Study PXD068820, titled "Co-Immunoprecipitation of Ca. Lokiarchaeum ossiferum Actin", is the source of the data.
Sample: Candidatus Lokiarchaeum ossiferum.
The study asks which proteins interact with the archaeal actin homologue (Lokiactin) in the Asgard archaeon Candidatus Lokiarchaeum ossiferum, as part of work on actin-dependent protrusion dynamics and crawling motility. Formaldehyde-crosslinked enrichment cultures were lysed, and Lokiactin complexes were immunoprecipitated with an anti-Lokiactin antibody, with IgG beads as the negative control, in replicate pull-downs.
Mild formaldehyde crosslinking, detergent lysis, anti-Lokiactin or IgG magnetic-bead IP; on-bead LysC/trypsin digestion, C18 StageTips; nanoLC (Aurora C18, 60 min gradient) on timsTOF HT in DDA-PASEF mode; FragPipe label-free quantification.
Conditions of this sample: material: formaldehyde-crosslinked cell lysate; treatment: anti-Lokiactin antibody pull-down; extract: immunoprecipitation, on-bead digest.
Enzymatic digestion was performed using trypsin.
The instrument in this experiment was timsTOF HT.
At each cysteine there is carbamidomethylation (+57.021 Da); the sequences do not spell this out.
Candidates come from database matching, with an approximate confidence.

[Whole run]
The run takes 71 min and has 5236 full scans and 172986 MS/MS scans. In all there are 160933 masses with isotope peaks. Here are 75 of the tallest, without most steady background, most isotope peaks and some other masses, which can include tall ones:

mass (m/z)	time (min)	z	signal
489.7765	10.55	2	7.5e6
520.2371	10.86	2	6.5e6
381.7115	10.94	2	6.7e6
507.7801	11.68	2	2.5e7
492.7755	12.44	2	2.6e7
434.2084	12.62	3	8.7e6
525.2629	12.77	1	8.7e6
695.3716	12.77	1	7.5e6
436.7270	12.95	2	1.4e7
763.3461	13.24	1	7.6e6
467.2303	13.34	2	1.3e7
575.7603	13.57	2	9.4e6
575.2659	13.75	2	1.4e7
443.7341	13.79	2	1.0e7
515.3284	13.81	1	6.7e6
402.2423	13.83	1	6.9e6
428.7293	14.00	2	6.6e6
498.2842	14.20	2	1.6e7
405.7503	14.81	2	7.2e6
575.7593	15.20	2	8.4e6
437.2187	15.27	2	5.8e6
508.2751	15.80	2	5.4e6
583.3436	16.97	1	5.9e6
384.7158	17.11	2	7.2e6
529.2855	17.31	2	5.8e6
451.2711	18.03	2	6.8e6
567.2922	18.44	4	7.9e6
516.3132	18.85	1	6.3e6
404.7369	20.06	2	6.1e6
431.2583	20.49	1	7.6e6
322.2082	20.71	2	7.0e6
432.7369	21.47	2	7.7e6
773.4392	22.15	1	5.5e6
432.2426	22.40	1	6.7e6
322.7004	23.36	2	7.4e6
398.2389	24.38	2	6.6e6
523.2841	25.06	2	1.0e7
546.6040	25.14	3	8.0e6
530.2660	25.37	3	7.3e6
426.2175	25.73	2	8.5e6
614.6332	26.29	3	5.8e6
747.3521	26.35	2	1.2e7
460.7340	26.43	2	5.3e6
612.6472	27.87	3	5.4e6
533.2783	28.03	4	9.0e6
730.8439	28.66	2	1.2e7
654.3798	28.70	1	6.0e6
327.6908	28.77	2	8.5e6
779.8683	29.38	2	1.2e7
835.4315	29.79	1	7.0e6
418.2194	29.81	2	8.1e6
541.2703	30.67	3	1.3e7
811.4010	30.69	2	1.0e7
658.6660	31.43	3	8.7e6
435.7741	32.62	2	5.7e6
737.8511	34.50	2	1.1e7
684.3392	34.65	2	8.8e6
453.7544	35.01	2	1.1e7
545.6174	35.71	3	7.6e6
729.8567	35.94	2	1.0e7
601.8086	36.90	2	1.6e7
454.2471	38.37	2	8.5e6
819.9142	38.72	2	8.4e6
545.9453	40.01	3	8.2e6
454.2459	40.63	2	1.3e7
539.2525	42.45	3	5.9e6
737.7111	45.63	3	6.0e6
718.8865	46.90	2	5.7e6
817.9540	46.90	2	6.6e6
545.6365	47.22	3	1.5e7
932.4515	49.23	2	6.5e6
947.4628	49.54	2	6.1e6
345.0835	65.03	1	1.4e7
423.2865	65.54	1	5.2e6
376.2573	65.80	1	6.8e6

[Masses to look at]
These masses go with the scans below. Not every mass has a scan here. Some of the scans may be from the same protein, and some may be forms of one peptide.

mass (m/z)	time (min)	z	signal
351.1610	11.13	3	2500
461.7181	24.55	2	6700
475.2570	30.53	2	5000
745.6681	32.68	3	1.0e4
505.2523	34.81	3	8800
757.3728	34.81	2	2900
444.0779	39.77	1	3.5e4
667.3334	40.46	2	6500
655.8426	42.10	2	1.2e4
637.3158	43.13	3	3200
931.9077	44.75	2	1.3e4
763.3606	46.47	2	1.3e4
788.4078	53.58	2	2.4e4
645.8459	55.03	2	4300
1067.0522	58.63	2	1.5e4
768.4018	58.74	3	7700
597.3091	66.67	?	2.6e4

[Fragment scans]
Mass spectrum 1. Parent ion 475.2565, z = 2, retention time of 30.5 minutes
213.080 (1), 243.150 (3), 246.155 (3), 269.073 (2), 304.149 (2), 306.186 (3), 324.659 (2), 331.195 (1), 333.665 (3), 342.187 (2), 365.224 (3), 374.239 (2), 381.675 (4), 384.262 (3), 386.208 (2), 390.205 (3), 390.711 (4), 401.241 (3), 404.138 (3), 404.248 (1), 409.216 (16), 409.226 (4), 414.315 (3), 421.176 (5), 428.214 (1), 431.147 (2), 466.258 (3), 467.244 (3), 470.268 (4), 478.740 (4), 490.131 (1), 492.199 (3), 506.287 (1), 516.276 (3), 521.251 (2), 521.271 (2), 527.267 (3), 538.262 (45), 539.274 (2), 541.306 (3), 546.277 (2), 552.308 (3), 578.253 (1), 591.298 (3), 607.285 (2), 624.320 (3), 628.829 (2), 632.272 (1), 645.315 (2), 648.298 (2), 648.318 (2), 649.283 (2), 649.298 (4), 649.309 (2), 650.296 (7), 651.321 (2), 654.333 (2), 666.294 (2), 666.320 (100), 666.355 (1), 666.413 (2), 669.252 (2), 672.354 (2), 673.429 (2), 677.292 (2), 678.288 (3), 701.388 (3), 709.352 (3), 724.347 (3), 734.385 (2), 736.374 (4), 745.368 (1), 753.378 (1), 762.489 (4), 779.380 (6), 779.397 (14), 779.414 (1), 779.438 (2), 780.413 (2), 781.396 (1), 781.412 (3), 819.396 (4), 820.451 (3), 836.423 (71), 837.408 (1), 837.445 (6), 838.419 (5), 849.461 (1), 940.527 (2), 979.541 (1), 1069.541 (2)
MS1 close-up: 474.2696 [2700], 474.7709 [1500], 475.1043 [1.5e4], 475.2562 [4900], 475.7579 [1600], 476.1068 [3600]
Proposed sequence: LGIQEYAR, 0.99
From: Uncharacterized protein (NEF87_003947, A0ABY6HZA1)
Interpreted peaks: 246.155 [y2], 324.659 [y5-18(2+)], 333.665 [y5(2+)], 390.205 [y6(2+)], 409.216 [y3], 428.214 [GIQE internal], 466.258 [prec-18(2+)], 538.262 [y4], 541.306 [b5], 648.318 [y5-18], 649.298 [y5-17], 666.320 [y5], 779.397 [y6], 819.396 [y7-17], 836.423 [y7]

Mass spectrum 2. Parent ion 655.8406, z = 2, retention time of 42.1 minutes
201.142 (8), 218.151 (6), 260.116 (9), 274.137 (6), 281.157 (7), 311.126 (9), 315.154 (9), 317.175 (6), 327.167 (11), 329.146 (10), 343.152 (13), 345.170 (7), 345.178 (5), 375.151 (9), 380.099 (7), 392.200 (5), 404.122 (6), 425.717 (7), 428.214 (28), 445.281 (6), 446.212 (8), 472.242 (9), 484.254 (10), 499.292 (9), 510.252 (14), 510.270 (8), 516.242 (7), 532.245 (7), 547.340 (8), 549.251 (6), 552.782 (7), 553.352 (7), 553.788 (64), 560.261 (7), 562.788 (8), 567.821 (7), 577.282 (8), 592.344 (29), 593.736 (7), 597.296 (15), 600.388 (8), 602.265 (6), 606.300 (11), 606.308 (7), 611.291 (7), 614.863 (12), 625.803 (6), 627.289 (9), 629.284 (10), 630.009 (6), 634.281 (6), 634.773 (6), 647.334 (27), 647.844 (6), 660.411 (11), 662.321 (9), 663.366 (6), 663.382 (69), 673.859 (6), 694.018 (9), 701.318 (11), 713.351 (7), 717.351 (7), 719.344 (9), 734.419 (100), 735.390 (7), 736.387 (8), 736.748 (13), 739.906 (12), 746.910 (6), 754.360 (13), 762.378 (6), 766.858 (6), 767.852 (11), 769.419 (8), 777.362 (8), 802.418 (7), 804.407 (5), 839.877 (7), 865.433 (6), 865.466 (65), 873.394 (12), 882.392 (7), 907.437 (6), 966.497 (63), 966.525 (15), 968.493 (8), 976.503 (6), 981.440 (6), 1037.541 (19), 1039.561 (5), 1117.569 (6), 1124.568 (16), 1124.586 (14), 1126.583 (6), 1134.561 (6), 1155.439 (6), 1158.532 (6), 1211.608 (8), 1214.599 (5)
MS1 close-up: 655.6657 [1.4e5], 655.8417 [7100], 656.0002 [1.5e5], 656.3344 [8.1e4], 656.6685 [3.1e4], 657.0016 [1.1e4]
Proposed sequence: VSSATMAAFNIAK, 0.99
From: Crotonobetainyl-CoA reductase (NEF87_000713, A0ABY6HLN8)
Interpreted peaks: 218.151 [y2], 274.137 [b3], 327.167 [b4-18], 345.178 [b4], 428.214 [b5-18], 445.281 [y4], 510.270 [y10-18(2+)], 553.788 [y11-18(2+)], 562.788 [y11(2+)], 592.344 [y5], 597.296 [y12-18(2+)], 606.308 [y12(2+)], 647.334 [prec-17(2+)], 663.382 [y6], 701.318 [b8-18], 719.344 [b8], 734.419 [y7], 865.466 [y8], 966.497 [y9], 1037.541 [y10], 1124.586 [y11], 1211.608 [y12]

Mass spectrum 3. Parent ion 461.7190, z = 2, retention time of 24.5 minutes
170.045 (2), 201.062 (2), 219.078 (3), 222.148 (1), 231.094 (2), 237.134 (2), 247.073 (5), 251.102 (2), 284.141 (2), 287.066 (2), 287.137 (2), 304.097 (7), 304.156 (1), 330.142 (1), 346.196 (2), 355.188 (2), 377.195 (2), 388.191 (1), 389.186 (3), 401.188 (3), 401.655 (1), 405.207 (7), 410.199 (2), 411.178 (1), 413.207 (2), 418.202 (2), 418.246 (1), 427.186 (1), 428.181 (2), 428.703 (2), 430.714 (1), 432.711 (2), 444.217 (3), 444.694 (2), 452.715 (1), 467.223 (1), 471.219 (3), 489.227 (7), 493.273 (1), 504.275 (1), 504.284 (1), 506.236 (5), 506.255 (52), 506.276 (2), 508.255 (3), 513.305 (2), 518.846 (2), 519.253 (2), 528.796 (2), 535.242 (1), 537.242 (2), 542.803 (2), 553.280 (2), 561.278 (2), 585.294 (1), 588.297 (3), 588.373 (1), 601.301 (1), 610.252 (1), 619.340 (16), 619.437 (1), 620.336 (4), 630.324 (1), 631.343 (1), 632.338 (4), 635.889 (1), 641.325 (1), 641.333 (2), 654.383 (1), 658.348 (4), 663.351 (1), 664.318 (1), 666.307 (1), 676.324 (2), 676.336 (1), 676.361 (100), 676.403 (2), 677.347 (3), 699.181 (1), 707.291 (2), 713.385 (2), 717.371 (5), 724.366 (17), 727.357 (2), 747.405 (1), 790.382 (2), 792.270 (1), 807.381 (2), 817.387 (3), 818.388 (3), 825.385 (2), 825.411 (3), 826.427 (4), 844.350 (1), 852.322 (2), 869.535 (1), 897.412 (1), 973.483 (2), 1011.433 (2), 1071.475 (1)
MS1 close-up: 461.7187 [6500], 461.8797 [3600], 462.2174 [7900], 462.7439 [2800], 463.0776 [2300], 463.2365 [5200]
Proposed sequence: DMGITTER, 0.99
From: Crotonobetainyl-CoA reductase (NEF87_000713, A0ABY6HLN8)
Interpreted peaks: 219.078 [a2], 247.073 [b2], 287.137 [y2-17], 304.097 [b3], 304.156 [y2], 405.207 [y3], 452.715 [prec-18(2+)], 489.227 [y4-17], 506.255 [y4], 619.340 [y5], 658.348 [y6-18], 676.361 [y6], 790.382 [y7-17]

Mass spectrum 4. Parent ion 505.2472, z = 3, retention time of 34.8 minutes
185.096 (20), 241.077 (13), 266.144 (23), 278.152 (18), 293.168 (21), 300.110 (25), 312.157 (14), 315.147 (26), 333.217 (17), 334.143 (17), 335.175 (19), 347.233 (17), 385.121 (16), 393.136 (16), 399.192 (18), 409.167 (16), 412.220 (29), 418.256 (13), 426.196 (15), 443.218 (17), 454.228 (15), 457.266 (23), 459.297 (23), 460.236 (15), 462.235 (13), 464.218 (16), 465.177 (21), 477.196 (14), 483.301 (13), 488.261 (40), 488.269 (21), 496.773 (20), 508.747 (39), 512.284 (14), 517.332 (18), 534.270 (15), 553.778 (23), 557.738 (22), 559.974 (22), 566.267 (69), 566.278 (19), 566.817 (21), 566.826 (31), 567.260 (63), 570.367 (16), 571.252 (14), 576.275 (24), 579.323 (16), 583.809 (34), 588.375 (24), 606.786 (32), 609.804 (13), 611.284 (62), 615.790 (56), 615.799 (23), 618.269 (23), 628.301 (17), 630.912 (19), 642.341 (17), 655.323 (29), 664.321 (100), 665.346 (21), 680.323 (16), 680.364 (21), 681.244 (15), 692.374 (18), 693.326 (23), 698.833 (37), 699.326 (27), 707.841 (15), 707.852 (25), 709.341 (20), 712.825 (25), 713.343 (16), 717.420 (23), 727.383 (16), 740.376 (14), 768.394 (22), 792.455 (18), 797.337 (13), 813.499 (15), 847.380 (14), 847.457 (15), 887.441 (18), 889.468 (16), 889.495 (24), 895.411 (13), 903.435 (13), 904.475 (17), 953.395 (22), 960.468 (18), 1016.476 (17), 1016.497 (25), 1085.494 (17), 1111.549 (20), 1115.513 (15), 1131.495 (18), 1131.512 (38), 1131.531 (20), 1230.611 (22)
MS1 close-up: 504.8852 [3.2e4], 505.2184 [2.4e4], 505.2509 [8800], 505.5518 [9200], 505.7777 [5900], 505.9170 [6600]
Proposed sequence: VSPVDGGYKFEGMK, 0.99
From: Crotonobetainyl-CoA reductase (NEF87_000713, A0ABY6HLN8)
Interpreted peaks: 278.152 [y2], 312.157 [PVD internal], 334.143 [FEG internal], 335.175 [y3], 426.196 [PVDGG internal], 443.218 [y7-17(2+)], 462.235 [KFEG internal], 464.218 [y4], 465.177 [FEGM internal], 508.747 [y9(2+)], 557.738 [y10-17(2+)], 566.267 [y10(2+)], 606.786 [y11-18(2+)], 609.804 [b12-18(2+)], 611.284 [y5], 615.799 [y11(2+)], 655.323 [y12-18(2+)], 664.321 [y12(2+)], 698.833 [y13-18(2+)], 699.326 [y13-17(2+)], 707.841 [y13(2+)], 1016.497 [y9], 1131.512 [y10]

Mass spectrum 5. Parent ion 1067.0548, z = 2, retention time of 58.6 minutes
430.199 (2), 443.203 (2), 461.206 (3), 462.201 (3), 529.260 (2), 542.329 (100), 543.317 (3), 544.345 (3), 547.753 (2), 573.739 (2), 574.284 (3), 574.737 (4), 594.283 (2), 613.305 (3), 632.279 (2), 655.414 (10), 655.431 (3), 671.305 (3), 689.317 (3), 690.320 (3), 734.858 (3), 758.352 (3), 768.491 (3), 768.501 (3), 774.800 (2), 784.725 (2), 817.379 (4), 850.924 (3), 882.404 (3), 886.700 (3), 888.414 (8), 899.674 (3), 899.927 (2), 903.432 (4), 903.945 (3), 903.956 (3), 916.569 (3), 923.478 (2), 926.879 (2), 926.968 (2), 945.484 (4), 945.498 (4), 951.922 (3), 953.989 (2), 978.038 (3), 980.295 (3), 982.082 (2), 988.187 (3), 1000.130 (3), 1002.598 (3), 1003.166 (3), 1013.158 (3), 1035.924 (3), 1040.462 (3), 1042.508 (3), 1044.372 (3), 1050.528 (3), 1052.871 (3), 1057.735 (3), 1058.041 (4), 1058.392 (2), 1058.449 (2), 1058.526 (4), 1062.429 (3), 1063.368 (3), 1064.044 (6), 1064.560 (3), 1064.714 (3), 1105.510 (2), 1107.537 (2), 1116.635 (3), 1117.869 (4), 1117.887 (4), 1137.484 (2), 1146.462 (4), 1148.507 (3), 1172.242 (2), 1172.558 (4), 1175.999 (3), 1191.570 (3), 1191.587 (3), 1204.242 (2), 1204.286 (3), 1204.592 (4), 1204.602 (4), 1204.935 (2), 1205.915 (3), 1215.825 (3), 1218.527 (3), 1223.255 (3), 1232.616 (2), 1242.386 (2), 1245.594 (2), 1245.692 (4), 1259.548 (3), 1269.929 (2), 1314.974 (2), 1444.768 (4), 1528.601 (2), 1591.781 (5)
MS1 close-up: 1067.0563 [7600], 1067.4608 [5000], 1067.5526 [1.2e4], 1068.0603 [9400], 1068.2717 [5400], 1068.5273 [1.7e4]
Proposed sequence: MISEIDQAENSFLIPNIAK, 0.99
From: Uncharacterized protein (NEF87_003947, A0ABY6HZA1)
Interpreted peaks: 443.203 [b4-18], 461.206 [b4], 542.329 [y5], 574.284 [b5], 655.414 [y6], 671.305 [b6-18], 689.317 [b6], 768.501 [y7], 817.379 [b7], 888.414 [b8], 1002.598 [y9], 1058.041 [prec-18(2+)], 1058.526 [prec-17(2+)], 1116.635 [y10], 1218.527 [b11], 1245.692 [y11], 1444.768 [y13], 1591.781 [b14]

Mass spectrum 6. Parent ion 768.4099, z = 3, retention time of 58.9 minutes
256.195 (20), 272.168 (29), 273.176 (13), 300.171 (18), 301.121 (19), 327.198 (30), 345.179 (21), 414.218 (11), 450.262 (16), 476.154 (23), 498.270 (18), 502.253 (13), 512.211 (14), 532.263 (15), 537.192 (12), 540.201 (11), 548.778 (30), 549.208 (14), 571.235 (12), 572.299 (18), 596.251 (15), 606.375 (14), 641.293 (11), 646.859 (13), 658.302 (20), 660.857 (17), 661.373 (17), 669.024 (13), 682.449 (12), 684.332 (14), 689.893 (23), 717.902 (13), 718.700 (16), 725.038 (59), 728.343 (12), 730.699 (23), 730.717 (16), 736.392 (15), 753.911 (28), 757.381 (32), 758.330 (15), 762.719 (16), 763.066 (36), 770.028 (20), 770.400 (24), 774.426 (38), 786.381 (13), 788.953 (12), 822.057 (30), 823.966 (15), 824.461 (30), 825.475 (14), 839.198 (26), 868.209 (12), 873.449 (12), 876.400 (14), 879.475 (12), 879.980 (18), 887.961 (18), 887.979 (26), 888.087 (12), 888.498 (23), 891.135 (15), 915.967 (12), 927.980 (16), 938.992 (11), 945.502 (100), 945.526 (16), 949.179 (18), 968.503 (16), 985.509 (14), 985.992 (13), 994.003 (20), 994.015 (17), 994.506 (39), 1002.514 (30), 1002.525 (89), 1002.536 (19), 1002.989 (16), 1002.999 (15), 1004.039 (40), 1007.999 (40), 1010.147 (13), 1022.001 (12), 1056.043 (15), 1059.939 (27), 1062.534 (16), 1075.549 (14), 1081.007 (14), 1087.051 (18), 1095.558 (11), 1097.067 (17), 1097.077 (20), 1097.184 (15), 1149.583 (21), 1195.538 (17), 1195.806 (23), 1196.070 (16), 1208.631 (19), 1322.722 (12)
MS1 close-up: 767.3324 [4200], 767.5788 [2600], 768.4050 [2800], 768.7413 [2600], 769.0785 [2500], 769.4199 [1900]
Proposed sequence: LWNDQVNLLLTEEERGFVK, 0.99
From: Crotonobetainyl-CoA reductase (NEF87_000713, A0ABY6HLN8)
Interpreted peaks: 300.171 [b2], 414.218 [b3], 450.262 [y4], 512.211 [b4-17], 606.375 [y5], 660.857 [y11(2+)], 762.719 [prec-17(3+)], 774.426 [y13(2+)], 823.966 [y14(2+)], 824.461 [y14(2+)+i], 879.475 [y15-17(2+)], 879.980 [y15-17(2+)+i], 887.979 [y15(2+)], 945.502 [y16(2+)], 994.015 [y17-17(2+)], 1002.525 [y17(2+)], 1087.051 [y18-17(2+)], 1095.558 [y18(2+)]

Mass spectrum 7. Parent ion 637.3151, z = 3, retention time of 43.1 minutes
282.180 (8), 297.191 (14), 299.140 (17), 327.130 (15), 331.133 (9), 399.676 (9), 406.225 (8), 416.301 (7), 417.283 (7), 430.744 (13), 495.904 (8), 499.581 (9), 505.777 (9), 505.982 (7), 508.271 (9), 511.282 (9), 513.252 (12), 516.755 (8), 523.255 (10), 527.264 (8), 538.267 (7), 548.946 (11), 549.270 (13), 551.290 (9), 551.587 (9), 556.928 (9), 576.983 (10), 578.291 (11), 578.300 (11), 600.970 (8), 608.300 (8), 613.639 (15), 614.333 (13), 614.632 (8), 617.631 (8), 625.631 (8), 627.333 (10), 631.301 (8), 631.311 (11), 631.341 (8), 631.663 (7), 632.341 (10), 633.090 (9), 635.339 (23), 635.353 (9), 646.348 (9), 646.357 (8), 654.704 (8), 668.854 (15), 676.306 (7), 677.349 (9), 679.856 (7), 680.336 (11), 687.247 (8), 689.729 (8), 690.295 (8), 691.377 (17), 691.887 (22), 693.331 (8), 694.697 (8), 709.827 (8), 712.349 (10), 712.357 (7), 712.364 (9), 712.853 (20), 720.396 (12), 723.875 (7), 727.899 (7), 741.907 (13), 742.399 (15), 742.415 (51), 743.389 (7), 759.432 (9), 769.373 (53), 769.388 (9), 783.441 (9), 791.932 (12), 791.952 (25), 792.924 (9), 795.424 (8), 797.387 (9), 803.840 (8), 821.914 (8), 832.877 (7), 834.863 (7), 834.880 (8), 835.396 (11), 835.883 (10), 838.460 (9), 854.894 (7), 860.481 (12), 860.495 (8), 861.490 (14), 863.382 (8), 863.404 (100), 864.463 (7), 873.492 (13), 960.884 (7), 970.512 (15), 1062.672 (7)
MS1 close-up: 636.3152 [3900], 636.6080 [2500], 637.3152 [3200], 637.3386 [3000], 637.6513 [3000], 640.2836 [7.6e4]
Proposed sequence: ALGMNCQFQTIDDRLK, 0.99
From: Uncharacterized protein (NEF87_003947, A0ABY6HZA1)
Interpreted peaks: 416.301 [y3], 430.744 [y7(2+)], 556.928 [y13(3+)], 631.311 [prec-18(3+)], 632.341 [y10(2+)], 646.348 [y5], 712.357 [y11(2+)], 742.415 [y6-17], 759.432 [y6], 769.373 [y12(2+)], 834.880 [y13(2+)], 854.894 [y14-17(2+)], 860.481 [y7], 863.404 [y14(2+)]

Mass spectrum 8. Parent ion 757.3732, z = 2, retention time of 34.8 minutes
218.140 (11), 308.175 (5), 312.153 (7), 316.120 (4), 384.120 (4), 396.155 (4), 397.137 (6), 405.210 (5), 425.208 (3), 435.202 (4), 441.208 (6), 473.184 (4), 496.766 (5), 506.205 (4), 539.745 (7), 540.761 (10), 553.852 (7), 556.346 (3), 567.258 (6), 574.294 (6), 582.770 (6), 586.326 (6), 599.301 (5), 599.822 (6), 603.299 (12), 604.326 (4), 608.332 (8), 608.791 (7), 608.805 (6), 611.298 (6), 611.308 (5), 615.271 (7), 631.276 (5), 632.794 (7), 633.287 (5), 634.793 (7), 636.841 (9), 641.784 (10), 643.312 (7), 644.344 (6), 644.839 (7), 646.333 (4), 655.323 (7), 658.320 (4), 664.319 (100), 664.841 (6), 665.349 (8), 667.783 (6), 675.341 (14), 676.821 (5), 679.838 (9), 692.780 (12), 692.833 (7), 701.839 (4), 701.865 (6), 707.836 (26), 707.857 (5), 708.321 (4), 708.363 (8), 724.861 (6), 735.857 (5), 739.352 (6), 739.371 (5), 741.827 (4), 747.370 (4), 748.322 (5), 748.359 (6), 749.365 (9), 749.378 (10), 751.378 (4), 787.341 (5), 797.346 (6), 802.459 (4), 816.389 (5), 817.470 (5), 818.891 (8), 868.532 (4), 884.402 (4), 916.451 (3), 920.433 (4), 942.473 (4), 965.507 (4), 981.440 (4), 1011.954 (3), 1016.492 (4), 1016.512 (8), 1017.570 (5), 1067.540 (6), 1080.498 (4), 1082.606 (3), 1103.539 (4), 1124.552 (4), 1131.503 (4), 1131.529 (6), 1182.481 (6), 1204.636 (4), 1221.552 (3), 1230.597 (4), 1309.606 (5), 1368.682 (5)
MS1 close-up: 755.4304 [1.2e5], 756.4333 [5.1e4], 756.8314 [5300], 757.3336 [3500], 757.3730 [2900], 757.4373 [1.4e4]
The same neutral mass as scan 4, in a different charge state and at about the same time. Shared peaks include that scan's y9, y10, y12(2+) and y13(2+).
Proposed sequence: VSPVDGGYKFEGMK, 0.90
From: Crotonobetainyl-CoA reductase (NEF87_000713, A0ABY6HLN8)
Interpreted peaks: 312.153 [PVD internal], 405.210 [KFE internal], 655.323 [y12-18(2+)], 664.319 [y12(2+)], 707.836 [y13(2+)], 739.371 [y6], 748.359 [prec-18(2+)], 1016.492 [y9], 1131.503 [y10], 1230.597 [y11], 1309.606 [y12-18]

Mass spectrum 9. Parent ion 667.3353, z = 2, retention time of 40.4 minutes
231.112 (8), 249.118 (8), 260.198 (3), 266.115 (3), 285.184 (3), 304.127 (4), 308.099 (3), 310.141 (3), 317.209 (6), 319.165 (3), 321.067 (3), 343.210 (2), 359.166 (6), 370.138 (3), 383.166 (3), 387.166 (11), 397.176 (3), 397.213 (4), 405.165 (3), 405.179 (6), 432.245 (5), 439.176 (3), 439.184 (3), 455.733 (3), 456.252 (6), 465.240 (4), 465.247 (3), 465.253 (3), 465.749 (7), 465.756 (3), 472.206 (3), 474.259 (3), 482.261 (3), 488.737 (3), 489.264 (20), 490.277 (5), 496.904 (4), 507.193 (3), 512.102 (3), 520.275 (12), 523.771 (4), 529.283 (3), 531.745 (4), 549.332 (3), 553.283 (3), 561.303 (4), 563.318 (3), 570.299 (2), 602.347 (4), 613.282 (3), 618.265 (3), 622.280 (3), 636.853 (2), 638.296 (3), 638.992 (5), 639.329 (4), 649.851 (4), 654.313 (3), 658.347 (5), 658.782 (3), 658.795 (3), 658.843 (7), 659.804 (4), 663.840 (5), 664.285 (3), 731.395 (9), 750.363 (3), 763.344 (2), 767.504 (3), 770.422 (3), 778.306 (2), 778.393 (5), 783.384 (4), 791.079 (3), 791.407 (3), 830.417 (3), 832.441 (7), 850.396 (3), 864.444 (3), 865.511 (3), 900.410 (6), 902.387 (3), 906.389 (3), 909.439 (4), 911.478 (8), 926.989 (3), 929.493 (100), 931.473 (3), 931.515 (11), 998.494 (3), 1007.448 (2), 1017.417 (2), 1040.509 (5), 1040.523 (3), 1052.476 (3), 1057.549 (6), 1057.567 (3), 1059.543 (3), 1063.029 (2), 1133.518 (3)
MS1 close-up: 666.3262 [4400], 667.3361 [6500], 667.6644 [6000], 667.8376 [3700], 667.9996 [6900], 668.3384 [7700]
Proposed sequence: EFQPTEIGDGLK, 0.99
From: ATP-dependent endonuclease (NEF87_004852, A0ABY6I0B8)
Interpreted peaks: 260.198 [y2], 387.166 [b3-18], 405.179 [b3], 432.245 [y4], 456.252 [y9-18(2+)], 465.253 [y9(2+)], 465.756 [y9(2+)+i], 489.264 [y5], 520.275 [y10-18(2+)], 529.283 [y10(2+)], 602.347 [y6], 613.282 [PTEIGD internal], 731.395 [y7], 832.441 [y8], 911.478 [y9-18], 929.493 [y9], 1040.523 [y10-17], 1057.549 [y10]

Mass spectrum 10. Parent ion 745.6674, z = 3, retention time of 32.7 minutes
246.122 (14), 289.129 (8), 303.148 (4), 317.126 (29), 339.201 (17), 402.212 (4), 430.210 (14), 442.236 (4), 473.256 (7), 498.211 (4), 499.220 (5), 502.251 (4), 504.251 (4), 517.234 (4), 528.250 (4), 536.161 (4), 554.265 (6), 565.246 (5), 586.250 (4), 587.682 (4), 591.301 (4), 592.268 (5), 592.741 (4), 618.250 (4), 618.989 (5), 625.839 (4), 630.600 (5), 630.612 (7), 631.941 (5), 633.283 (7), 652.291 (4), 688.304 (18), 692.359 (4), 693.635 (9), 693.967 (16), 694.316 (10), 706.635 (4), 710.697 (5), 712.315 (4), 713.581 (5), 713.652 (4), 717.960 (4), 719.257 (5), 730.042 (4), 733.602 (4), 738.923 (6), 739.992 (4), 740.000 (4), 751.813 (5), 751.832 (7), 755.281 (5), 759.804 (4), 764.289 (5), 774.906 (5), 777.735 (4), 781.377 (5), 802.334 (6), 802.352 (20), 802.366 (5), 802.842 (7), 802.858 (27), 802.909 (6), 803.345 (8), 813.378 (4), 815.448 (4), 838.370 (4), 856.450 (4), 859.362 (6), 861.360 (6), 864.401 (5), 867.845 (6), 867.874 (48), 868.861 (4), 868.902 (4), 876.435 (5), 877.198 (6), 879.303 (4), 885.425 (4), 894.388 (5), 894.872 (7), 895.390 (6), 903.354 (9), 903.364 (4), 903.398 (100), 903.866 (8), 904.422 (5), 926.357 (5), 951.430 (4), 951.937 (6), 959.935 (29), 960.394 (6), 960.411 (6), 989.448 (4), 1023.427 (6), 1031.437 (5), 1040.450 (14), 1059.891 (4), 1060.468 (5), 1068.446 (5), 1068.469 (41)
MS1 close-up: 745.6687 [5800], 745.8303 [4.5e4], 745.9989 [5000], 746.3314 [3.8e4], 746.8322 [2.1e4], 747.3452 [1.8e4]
Proposed sequence: VGCIAMTEANHGSDTVNMEAK, 0.90
From: Crotonobetainyl-CoA reductase (NEF87_000713, A0ABY6HLN8)
Interpreted peaks: 289.129 [a3], 317.126 [b3], 430.210 [b4], 517.234 [y10-18(2+)], 586.250 [y11-17(2+)], 592.268 [y5], 693.635 [y19(3+)], 693.967 [y19(3+)+i], 739.992 [prec-17(3+)], 751.832 [y14(2+)], 802.352 [y15(2+)], 802.858 [y15(2+)+i], 859.362 [y16-17(2+)], 867.874 [y16(2+)], 894.388 [y17-18(2+)], 894.872 [y17-17(2+)], 903.398 [y17(2+)], 951.430 [y18-17(2+)], 951.937 [y18-17(2+)+i], 959.935 [y18(2+)], 1031.437 [y19-17(2+)], 1068.469 [y20(2+)]

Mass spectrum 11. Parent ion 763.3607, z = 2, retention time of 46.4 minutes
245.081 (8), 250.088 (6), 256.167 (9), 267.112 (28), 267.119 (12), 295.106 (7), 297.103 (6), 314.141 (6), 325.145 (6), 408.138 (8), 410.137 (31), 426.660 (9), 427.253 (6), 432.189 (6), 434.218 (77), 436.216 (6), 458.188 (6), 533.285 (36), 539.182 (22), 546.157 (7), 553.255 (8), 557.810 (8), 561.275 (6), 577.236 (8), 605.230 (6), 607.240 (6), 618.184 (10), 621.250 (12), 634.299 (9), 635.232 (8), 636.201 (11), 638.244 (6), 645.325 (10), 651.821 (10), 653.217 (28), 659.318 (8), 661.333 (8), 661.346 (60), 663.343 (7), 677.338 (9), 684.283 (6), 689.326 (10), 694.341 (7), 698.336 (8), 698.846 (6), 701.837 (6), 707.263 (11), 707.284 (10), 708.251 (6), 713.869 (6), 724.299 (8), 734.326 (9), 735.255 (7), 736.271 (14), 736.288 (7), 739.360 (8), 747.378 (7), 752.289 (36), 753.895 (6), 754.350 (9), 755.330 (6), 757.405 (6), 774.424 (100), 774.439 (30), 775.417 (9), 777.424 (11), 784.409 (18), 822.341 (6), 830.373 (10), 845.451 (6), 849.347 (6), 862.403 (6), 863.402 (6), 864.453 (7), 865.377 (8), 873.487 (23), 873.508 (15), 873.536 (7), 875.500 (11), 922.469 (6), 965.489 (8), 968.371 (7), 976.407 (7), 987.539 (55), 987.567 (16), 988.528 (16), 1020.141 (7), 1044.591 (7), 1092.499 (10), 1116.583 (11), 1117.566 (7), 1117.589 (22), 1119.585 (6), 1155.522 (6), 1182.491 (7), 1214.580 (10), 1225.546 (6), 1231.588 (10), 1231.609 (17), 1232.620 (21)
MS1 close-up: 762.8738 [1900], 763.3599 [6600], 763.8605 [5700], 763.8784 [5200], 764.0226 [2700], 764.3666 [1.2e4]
Proposed sequence: MYDENVLQVMQR, 0.99
From: Crotonobetainyl-CoA reductase (NEF87_000713, A0ABY6HLN8)
Interpreted peaks: 267.119 [a2], 295.106 [b2], 408.138 [YDE internal], 410.137 [b3], 434.218 [y3], 458.188 [DENV internal], 533.285 [y4], 539.182 [b4], 636.201 [b5-17], 653.217 [b5], 661.346 [y5], 689.326 [y11-17(2+)], 724.299 [a6], 735.255 [b6-17], 752.289 [b6], 754.350 [prec-18(2+)], 757.405 [y6-17], 774.424 [y6], 865.377 [b7], 873.487 [y7], 976.407 [b8-17], 987.539 [y8], 1092.499 [b9], 1116.583 [y9], 1214.580 [y10-17], 1231.609 [y10], 1232.620 [y10+i]

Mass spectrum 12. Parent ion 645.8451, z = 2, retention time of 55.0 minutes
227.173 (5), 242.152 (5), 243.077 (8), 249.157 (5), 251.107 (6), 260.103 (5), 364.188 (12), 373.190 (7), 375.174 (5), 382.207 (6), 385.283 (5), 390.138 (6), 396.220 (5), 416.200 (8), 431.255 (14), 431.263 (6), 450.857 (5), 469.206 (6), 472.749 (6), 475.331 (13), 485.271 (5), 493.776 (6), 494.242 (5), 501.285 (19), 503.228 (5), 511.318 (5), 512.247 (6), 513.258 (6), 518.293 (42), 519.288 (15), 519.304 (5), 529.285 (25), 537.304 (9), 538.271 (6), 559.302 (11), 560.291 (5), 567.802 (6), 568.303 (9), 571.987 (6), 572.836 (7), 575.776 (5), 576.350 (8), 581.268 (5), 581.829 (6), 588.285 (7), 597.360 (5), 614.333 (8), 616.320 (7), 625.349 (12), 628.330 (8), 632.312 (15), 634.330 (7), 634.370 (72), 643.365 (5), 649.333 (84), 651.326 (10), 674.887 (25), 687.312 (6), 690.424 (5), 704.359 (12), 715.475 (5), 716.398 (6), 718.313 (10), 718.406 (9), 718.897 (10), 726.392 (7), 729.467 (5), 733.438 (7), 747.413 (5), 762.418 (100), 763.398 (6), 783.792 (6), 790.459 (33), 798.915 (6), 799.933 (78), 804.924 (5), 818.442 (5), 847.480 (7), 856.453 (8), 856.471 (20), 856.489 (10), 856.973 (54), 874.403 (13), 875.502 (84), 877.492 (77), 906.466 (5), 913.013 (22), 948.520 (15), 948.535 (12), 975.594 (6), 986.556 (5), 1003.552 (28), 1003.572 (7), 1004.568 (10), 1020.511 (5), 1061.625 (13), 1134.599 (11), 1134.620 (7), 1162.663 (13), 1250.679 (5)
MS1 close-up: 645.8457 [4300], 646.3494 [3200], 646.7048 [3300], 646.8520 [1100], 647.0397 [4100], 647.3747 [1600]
Proposed sequence: GVMQLIMSGNLK, 0.99
From: Crotonobetainyl-CoA reductase (NEF87_000713, A0ABY6HLN8)
Interpreted peaks: 373.190 [MQL internal], 416.200 [b4], 431.263 [y4], 493.776 [y9-17(2+)], 501.285 [a5], 512.247 [b5-17], 518.293 [y5], 529.285 [b5], 567.802 [y10(2+)], 568.303 [y10(2+)+i], 632.312 [y6-17], 649.333 [y6], 762.418 [y7], 875.502 [y8], 1003.552 [y9], 1134.599 [y10]

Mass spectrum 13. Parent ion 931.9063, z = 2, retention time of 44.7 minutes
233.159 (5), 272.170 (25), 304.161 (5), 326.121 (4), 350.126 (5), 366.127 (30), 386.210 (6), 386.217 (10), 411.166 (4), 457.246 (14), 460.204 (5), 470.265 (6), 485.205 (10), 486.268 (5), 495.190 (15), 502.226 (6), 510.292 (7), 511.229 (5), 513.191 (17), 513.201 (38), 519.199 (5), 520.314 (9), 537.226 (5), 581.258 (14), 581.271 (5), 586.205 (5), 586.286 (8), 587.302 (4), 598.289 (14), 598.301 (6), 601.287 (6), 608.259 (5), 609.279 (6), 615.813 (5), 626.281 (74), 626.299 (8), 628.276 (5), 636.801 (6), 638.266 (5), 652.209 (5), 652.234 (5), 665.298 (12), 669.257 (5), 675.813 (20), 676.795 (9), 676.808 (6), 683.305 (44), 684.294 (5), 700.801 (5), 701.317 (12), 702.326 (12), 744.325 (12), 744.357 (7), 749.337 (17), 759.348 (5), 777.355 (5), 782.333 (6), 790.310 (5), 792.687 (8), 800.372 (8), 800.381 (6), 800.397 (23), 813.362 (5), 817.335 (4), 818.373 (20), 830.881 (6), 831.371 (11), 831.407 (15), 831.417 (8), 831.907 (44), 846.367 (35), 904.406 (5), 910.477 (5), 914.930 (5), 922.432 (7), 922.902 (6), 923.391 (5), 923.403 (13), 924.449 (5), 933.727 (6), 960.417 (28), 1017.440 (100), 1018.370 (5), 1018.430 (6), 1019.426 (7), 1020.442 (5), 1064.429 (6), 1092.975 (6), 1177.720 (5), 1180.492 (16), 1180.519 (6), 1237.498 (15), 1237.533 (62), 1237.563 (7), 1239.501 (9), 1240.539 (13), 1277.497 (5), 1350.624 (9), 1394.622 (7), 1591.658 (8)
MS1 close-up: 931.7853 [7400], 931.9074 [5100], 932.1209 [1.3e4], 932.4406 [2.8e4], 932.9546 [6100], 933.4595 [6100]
Proposed sequence: SDYFLGYGCVDEANPR, 0.99
From: Crotonobetainyl-CoA reductase (NEF87_000713, A0ABY6HLN8)
Interpreted peaks: 272.170 [y2], 366.127 [b3], 386.217 [y3], 457.246 [y4], 485.205 [a4], 495.190 [b4-18], 513.201 [b4], 586.286 [y5], 598.289 [a5], 626.281 [b5], 665.298 [b6-18], 675.813 [y12(2+)], 683.305 [b6], 684.294 [y6-17], 701.317 [y6], 749.337 [y13(2+)], 800.397 [y7], 818.373 [a7], 830.881 [y14(2+)], 846.367 [b7], 922.902 [prec-18(2+)], 923.391 [prec-17(2+)], 960.417 [y8], 1017.440 [y9], 1180.492 [y10], 1237.533 [y11], 1277.497 [b11], 1350.624 [y12], 1591.658 [b14]

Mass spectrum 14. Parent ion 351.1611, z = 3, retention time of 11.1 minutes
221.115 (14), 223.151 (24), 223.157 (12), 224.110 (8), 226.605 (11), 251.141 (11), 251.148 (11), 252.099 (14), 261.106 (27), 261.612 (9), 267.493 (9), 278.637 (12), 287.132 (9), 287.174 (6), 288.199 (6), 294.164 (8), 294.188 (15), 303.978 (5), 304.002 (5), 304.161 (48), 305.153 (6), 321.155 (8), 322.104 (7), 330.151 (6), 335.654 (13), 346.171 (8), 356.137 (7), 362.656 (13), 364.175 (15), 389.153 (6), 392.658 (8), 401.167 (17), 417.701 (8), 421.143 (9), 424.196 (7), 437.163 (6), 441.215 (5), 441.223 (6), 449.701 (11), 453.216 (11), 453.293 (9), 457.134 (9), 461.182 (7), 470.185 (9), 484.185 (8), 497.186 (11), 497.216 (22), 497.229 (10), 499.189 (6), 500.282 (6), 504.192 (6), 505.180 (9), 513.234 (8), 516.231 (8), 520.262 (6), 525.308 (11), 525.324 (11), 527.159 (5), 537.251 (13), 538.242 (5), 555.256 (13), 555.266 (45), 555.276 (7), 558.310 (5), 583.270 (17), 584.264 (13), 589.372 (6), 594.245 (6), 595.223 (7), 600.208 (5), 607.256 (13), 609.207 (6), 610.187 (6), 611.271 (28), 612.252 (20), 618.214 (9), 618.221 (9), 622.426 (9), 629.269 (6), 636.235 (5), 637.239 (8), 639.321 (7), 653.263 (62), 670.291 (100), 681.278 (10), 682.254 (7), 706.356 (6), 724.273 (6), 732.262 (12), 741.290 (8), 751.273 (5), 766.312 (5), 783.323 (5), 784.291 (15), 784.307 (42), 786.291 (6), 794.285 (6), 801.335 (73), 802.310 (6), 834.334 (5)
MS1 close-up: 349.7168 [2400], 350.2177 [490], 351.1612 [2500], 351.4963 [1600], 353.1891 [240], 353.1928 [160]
Proposed sequence: HIMDNHER, 0.99
From: Uncharacterized protein (NEF87_003947, A0ABY6HZA1)
Interpreted peaks: 221.115 [y3(2+)], 223.157 [a2], 251.148 [b2], 287.132 [y2-17], 304.161 [y2], 335.654 [y5(2+)], 364.175 [b3-18], 392.658 [y6-17(2+)], 401.167 [y6(2+)], 424.196 [y3-17], 441.223 [y3], 497.216 [b4], 537.251 [y4-18], 538.242 [y4-17], 555.266 [y4], 583.270 [a5], 594.245 [b5-17], 611.271 [b5], 653.263 [y5-17], 670.291 [y5], 783.323 [y6-18], 784.307 [y6-17], 801.335 [y6]

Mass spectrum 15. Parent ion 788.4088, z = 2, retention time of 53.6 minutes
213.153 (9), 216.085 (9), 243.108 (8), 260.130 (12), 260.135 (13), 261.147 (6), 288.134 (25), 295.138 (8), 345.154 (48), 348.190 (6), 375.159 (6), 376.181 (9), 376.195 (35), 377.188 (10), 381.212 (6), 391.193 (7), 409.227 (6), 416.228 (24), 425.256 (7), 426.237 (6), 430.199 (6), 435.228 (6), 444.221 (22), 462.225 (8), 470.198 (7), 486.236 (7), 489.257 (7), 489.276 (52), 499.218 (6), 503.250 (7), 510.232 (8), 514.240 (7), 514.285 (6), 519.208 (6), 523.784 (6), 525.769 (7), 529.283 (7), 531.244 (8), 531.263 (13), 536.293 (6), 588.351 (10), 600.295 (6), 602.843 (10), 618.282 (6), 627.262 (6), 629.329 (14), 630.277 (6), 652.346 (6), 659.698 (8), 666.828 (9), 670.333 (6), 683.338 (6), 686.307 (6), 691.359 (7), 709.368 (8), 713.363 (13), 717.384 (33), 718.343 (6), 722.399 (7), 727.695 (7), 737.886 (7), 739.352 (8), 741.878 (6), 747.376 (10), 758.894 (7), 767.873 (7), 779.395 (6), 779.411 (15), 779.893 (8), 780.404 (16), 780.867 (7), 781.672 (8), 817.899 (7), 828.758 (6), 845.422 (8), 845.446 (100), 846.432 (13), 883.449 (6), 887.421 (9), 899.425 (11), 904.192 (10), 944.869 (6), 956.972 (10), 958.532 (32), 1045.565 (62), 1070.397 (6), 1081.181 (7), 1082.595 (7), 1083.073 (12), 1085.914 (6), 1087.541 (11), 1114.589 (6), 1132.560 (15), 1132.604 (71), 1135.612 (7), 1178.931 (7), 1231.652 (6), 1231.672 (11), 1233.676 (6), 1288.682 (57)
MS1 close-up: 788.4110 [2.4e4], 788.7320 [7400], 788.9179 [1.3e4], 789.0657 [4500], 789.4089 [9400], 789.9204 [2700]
Proposed sequence: TWGVSSIQEVIGGSR, 0.99
From: Crotonobetainyl-CoA reductase (NEF87_000713, A0ABY6HLN8)
Interpreted peaks: 260.135 [a2], 288.134 [b2], 345.154 [b3], 376.195 [y4], 416.228 [a4], 444.221 [b4], 489.276 [y5], 514.285 [y10-18(2+)], 531.263 [b5], 588.351 [y6], 618.282 [b6], 713.363 [b7-18], 717.384 [y7], 737.886 [y14(2+)], 779.411 [prec-18(2+)], 779.893 [prec-17(2+)], 845.446 [y8], 958.532 [y9], 1045.565 [y10], 1087.541 [b10], 1114.589 [y11-18], 1132.604 [y11], 1231.672 [y12], 1288.682 [y13]

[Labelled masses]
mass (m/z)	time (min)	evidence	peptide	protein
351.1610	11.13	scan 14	HIMDNHER	Uncharacterized protein (A0ABY6HZA1)
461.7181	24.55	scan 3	DMGITTER	Crotonobetainyl-CoA reductase (A0ABY6HLN8)
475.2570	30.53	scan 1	LGIQEYAR	Uncharacterized protein (A0ABY6HZA1)
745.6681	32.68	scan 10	VGCIAMTEANHGSDTVNMEAK	Crotonobetainyl-CoA reductase (A0ABY6HLN8)
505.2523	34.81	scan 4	VSPVDGGYKFEGMK	Crotonobetainyl-CoA reductase (A0ABY6HLN8)
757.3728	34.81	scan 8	VSPVDGGYKFEGMK	Crotonobetainyl-CoA reductase (A0ABY6HLN8)
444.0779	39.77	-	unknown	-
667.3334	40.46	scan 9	EFQPTEIGDGLK	ATP-dependent endonuclease (A0ABY6I0B8)
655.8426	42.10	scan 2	VSSATMAAFNIAK	Crotonobetainyl-CoA reductase (A0ABY6HLN8)
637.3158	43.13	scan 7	ALGMNCQFQTIDDRLK	Uncharacterized protein (A0ABY6HZA1)
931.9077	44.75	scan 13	SDYFLGYGCVDEANPR	Crotonobetainyl-CoA reductase (A0ABY6HLN8)
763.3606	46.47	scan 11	MYDENVLQVMQR	Crotonobetainyl-CoA reductase (A0ABY6HLN8)
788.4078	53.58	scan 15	TWGVSSIQEVIGGSR	Crotonobetainyl-CoA reductase (A0ABY6HLN8)
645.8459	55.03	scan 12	GVMQLIMSGNLK	Crotonobetainyl-CoA reductase (A0ABY6HLN8)
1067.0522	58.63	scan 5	MISEIDQAENSFLIPNIAK	Uncharacterized protein (A0ABY6HZA1)
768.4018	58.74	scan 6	LWNDQVNLLLTEEERGFVK	Crotonobetainyl-CoA reductase (A0ABY6HLN8)
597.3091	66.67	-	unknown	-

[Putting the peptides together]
- Scans 1, 5, 7 and 14: 4 peptides of Uncharacterized protein (NEF87_003947, A0ABY6HZA1). These scans cover residues 229-252 and 266-292 of its 468 residues.
- Scans 2, 3, 4, 6, 8, 10, 11, 12, 13 and 15: 9 peptides of Crotonobetainyl-CoA reductase (NEF87_000713, A0ABY6HLN8). These scans cover residues 35-53, 153-187, 196-211, 222-229, 323-347 and 399-425 of its 431 residues.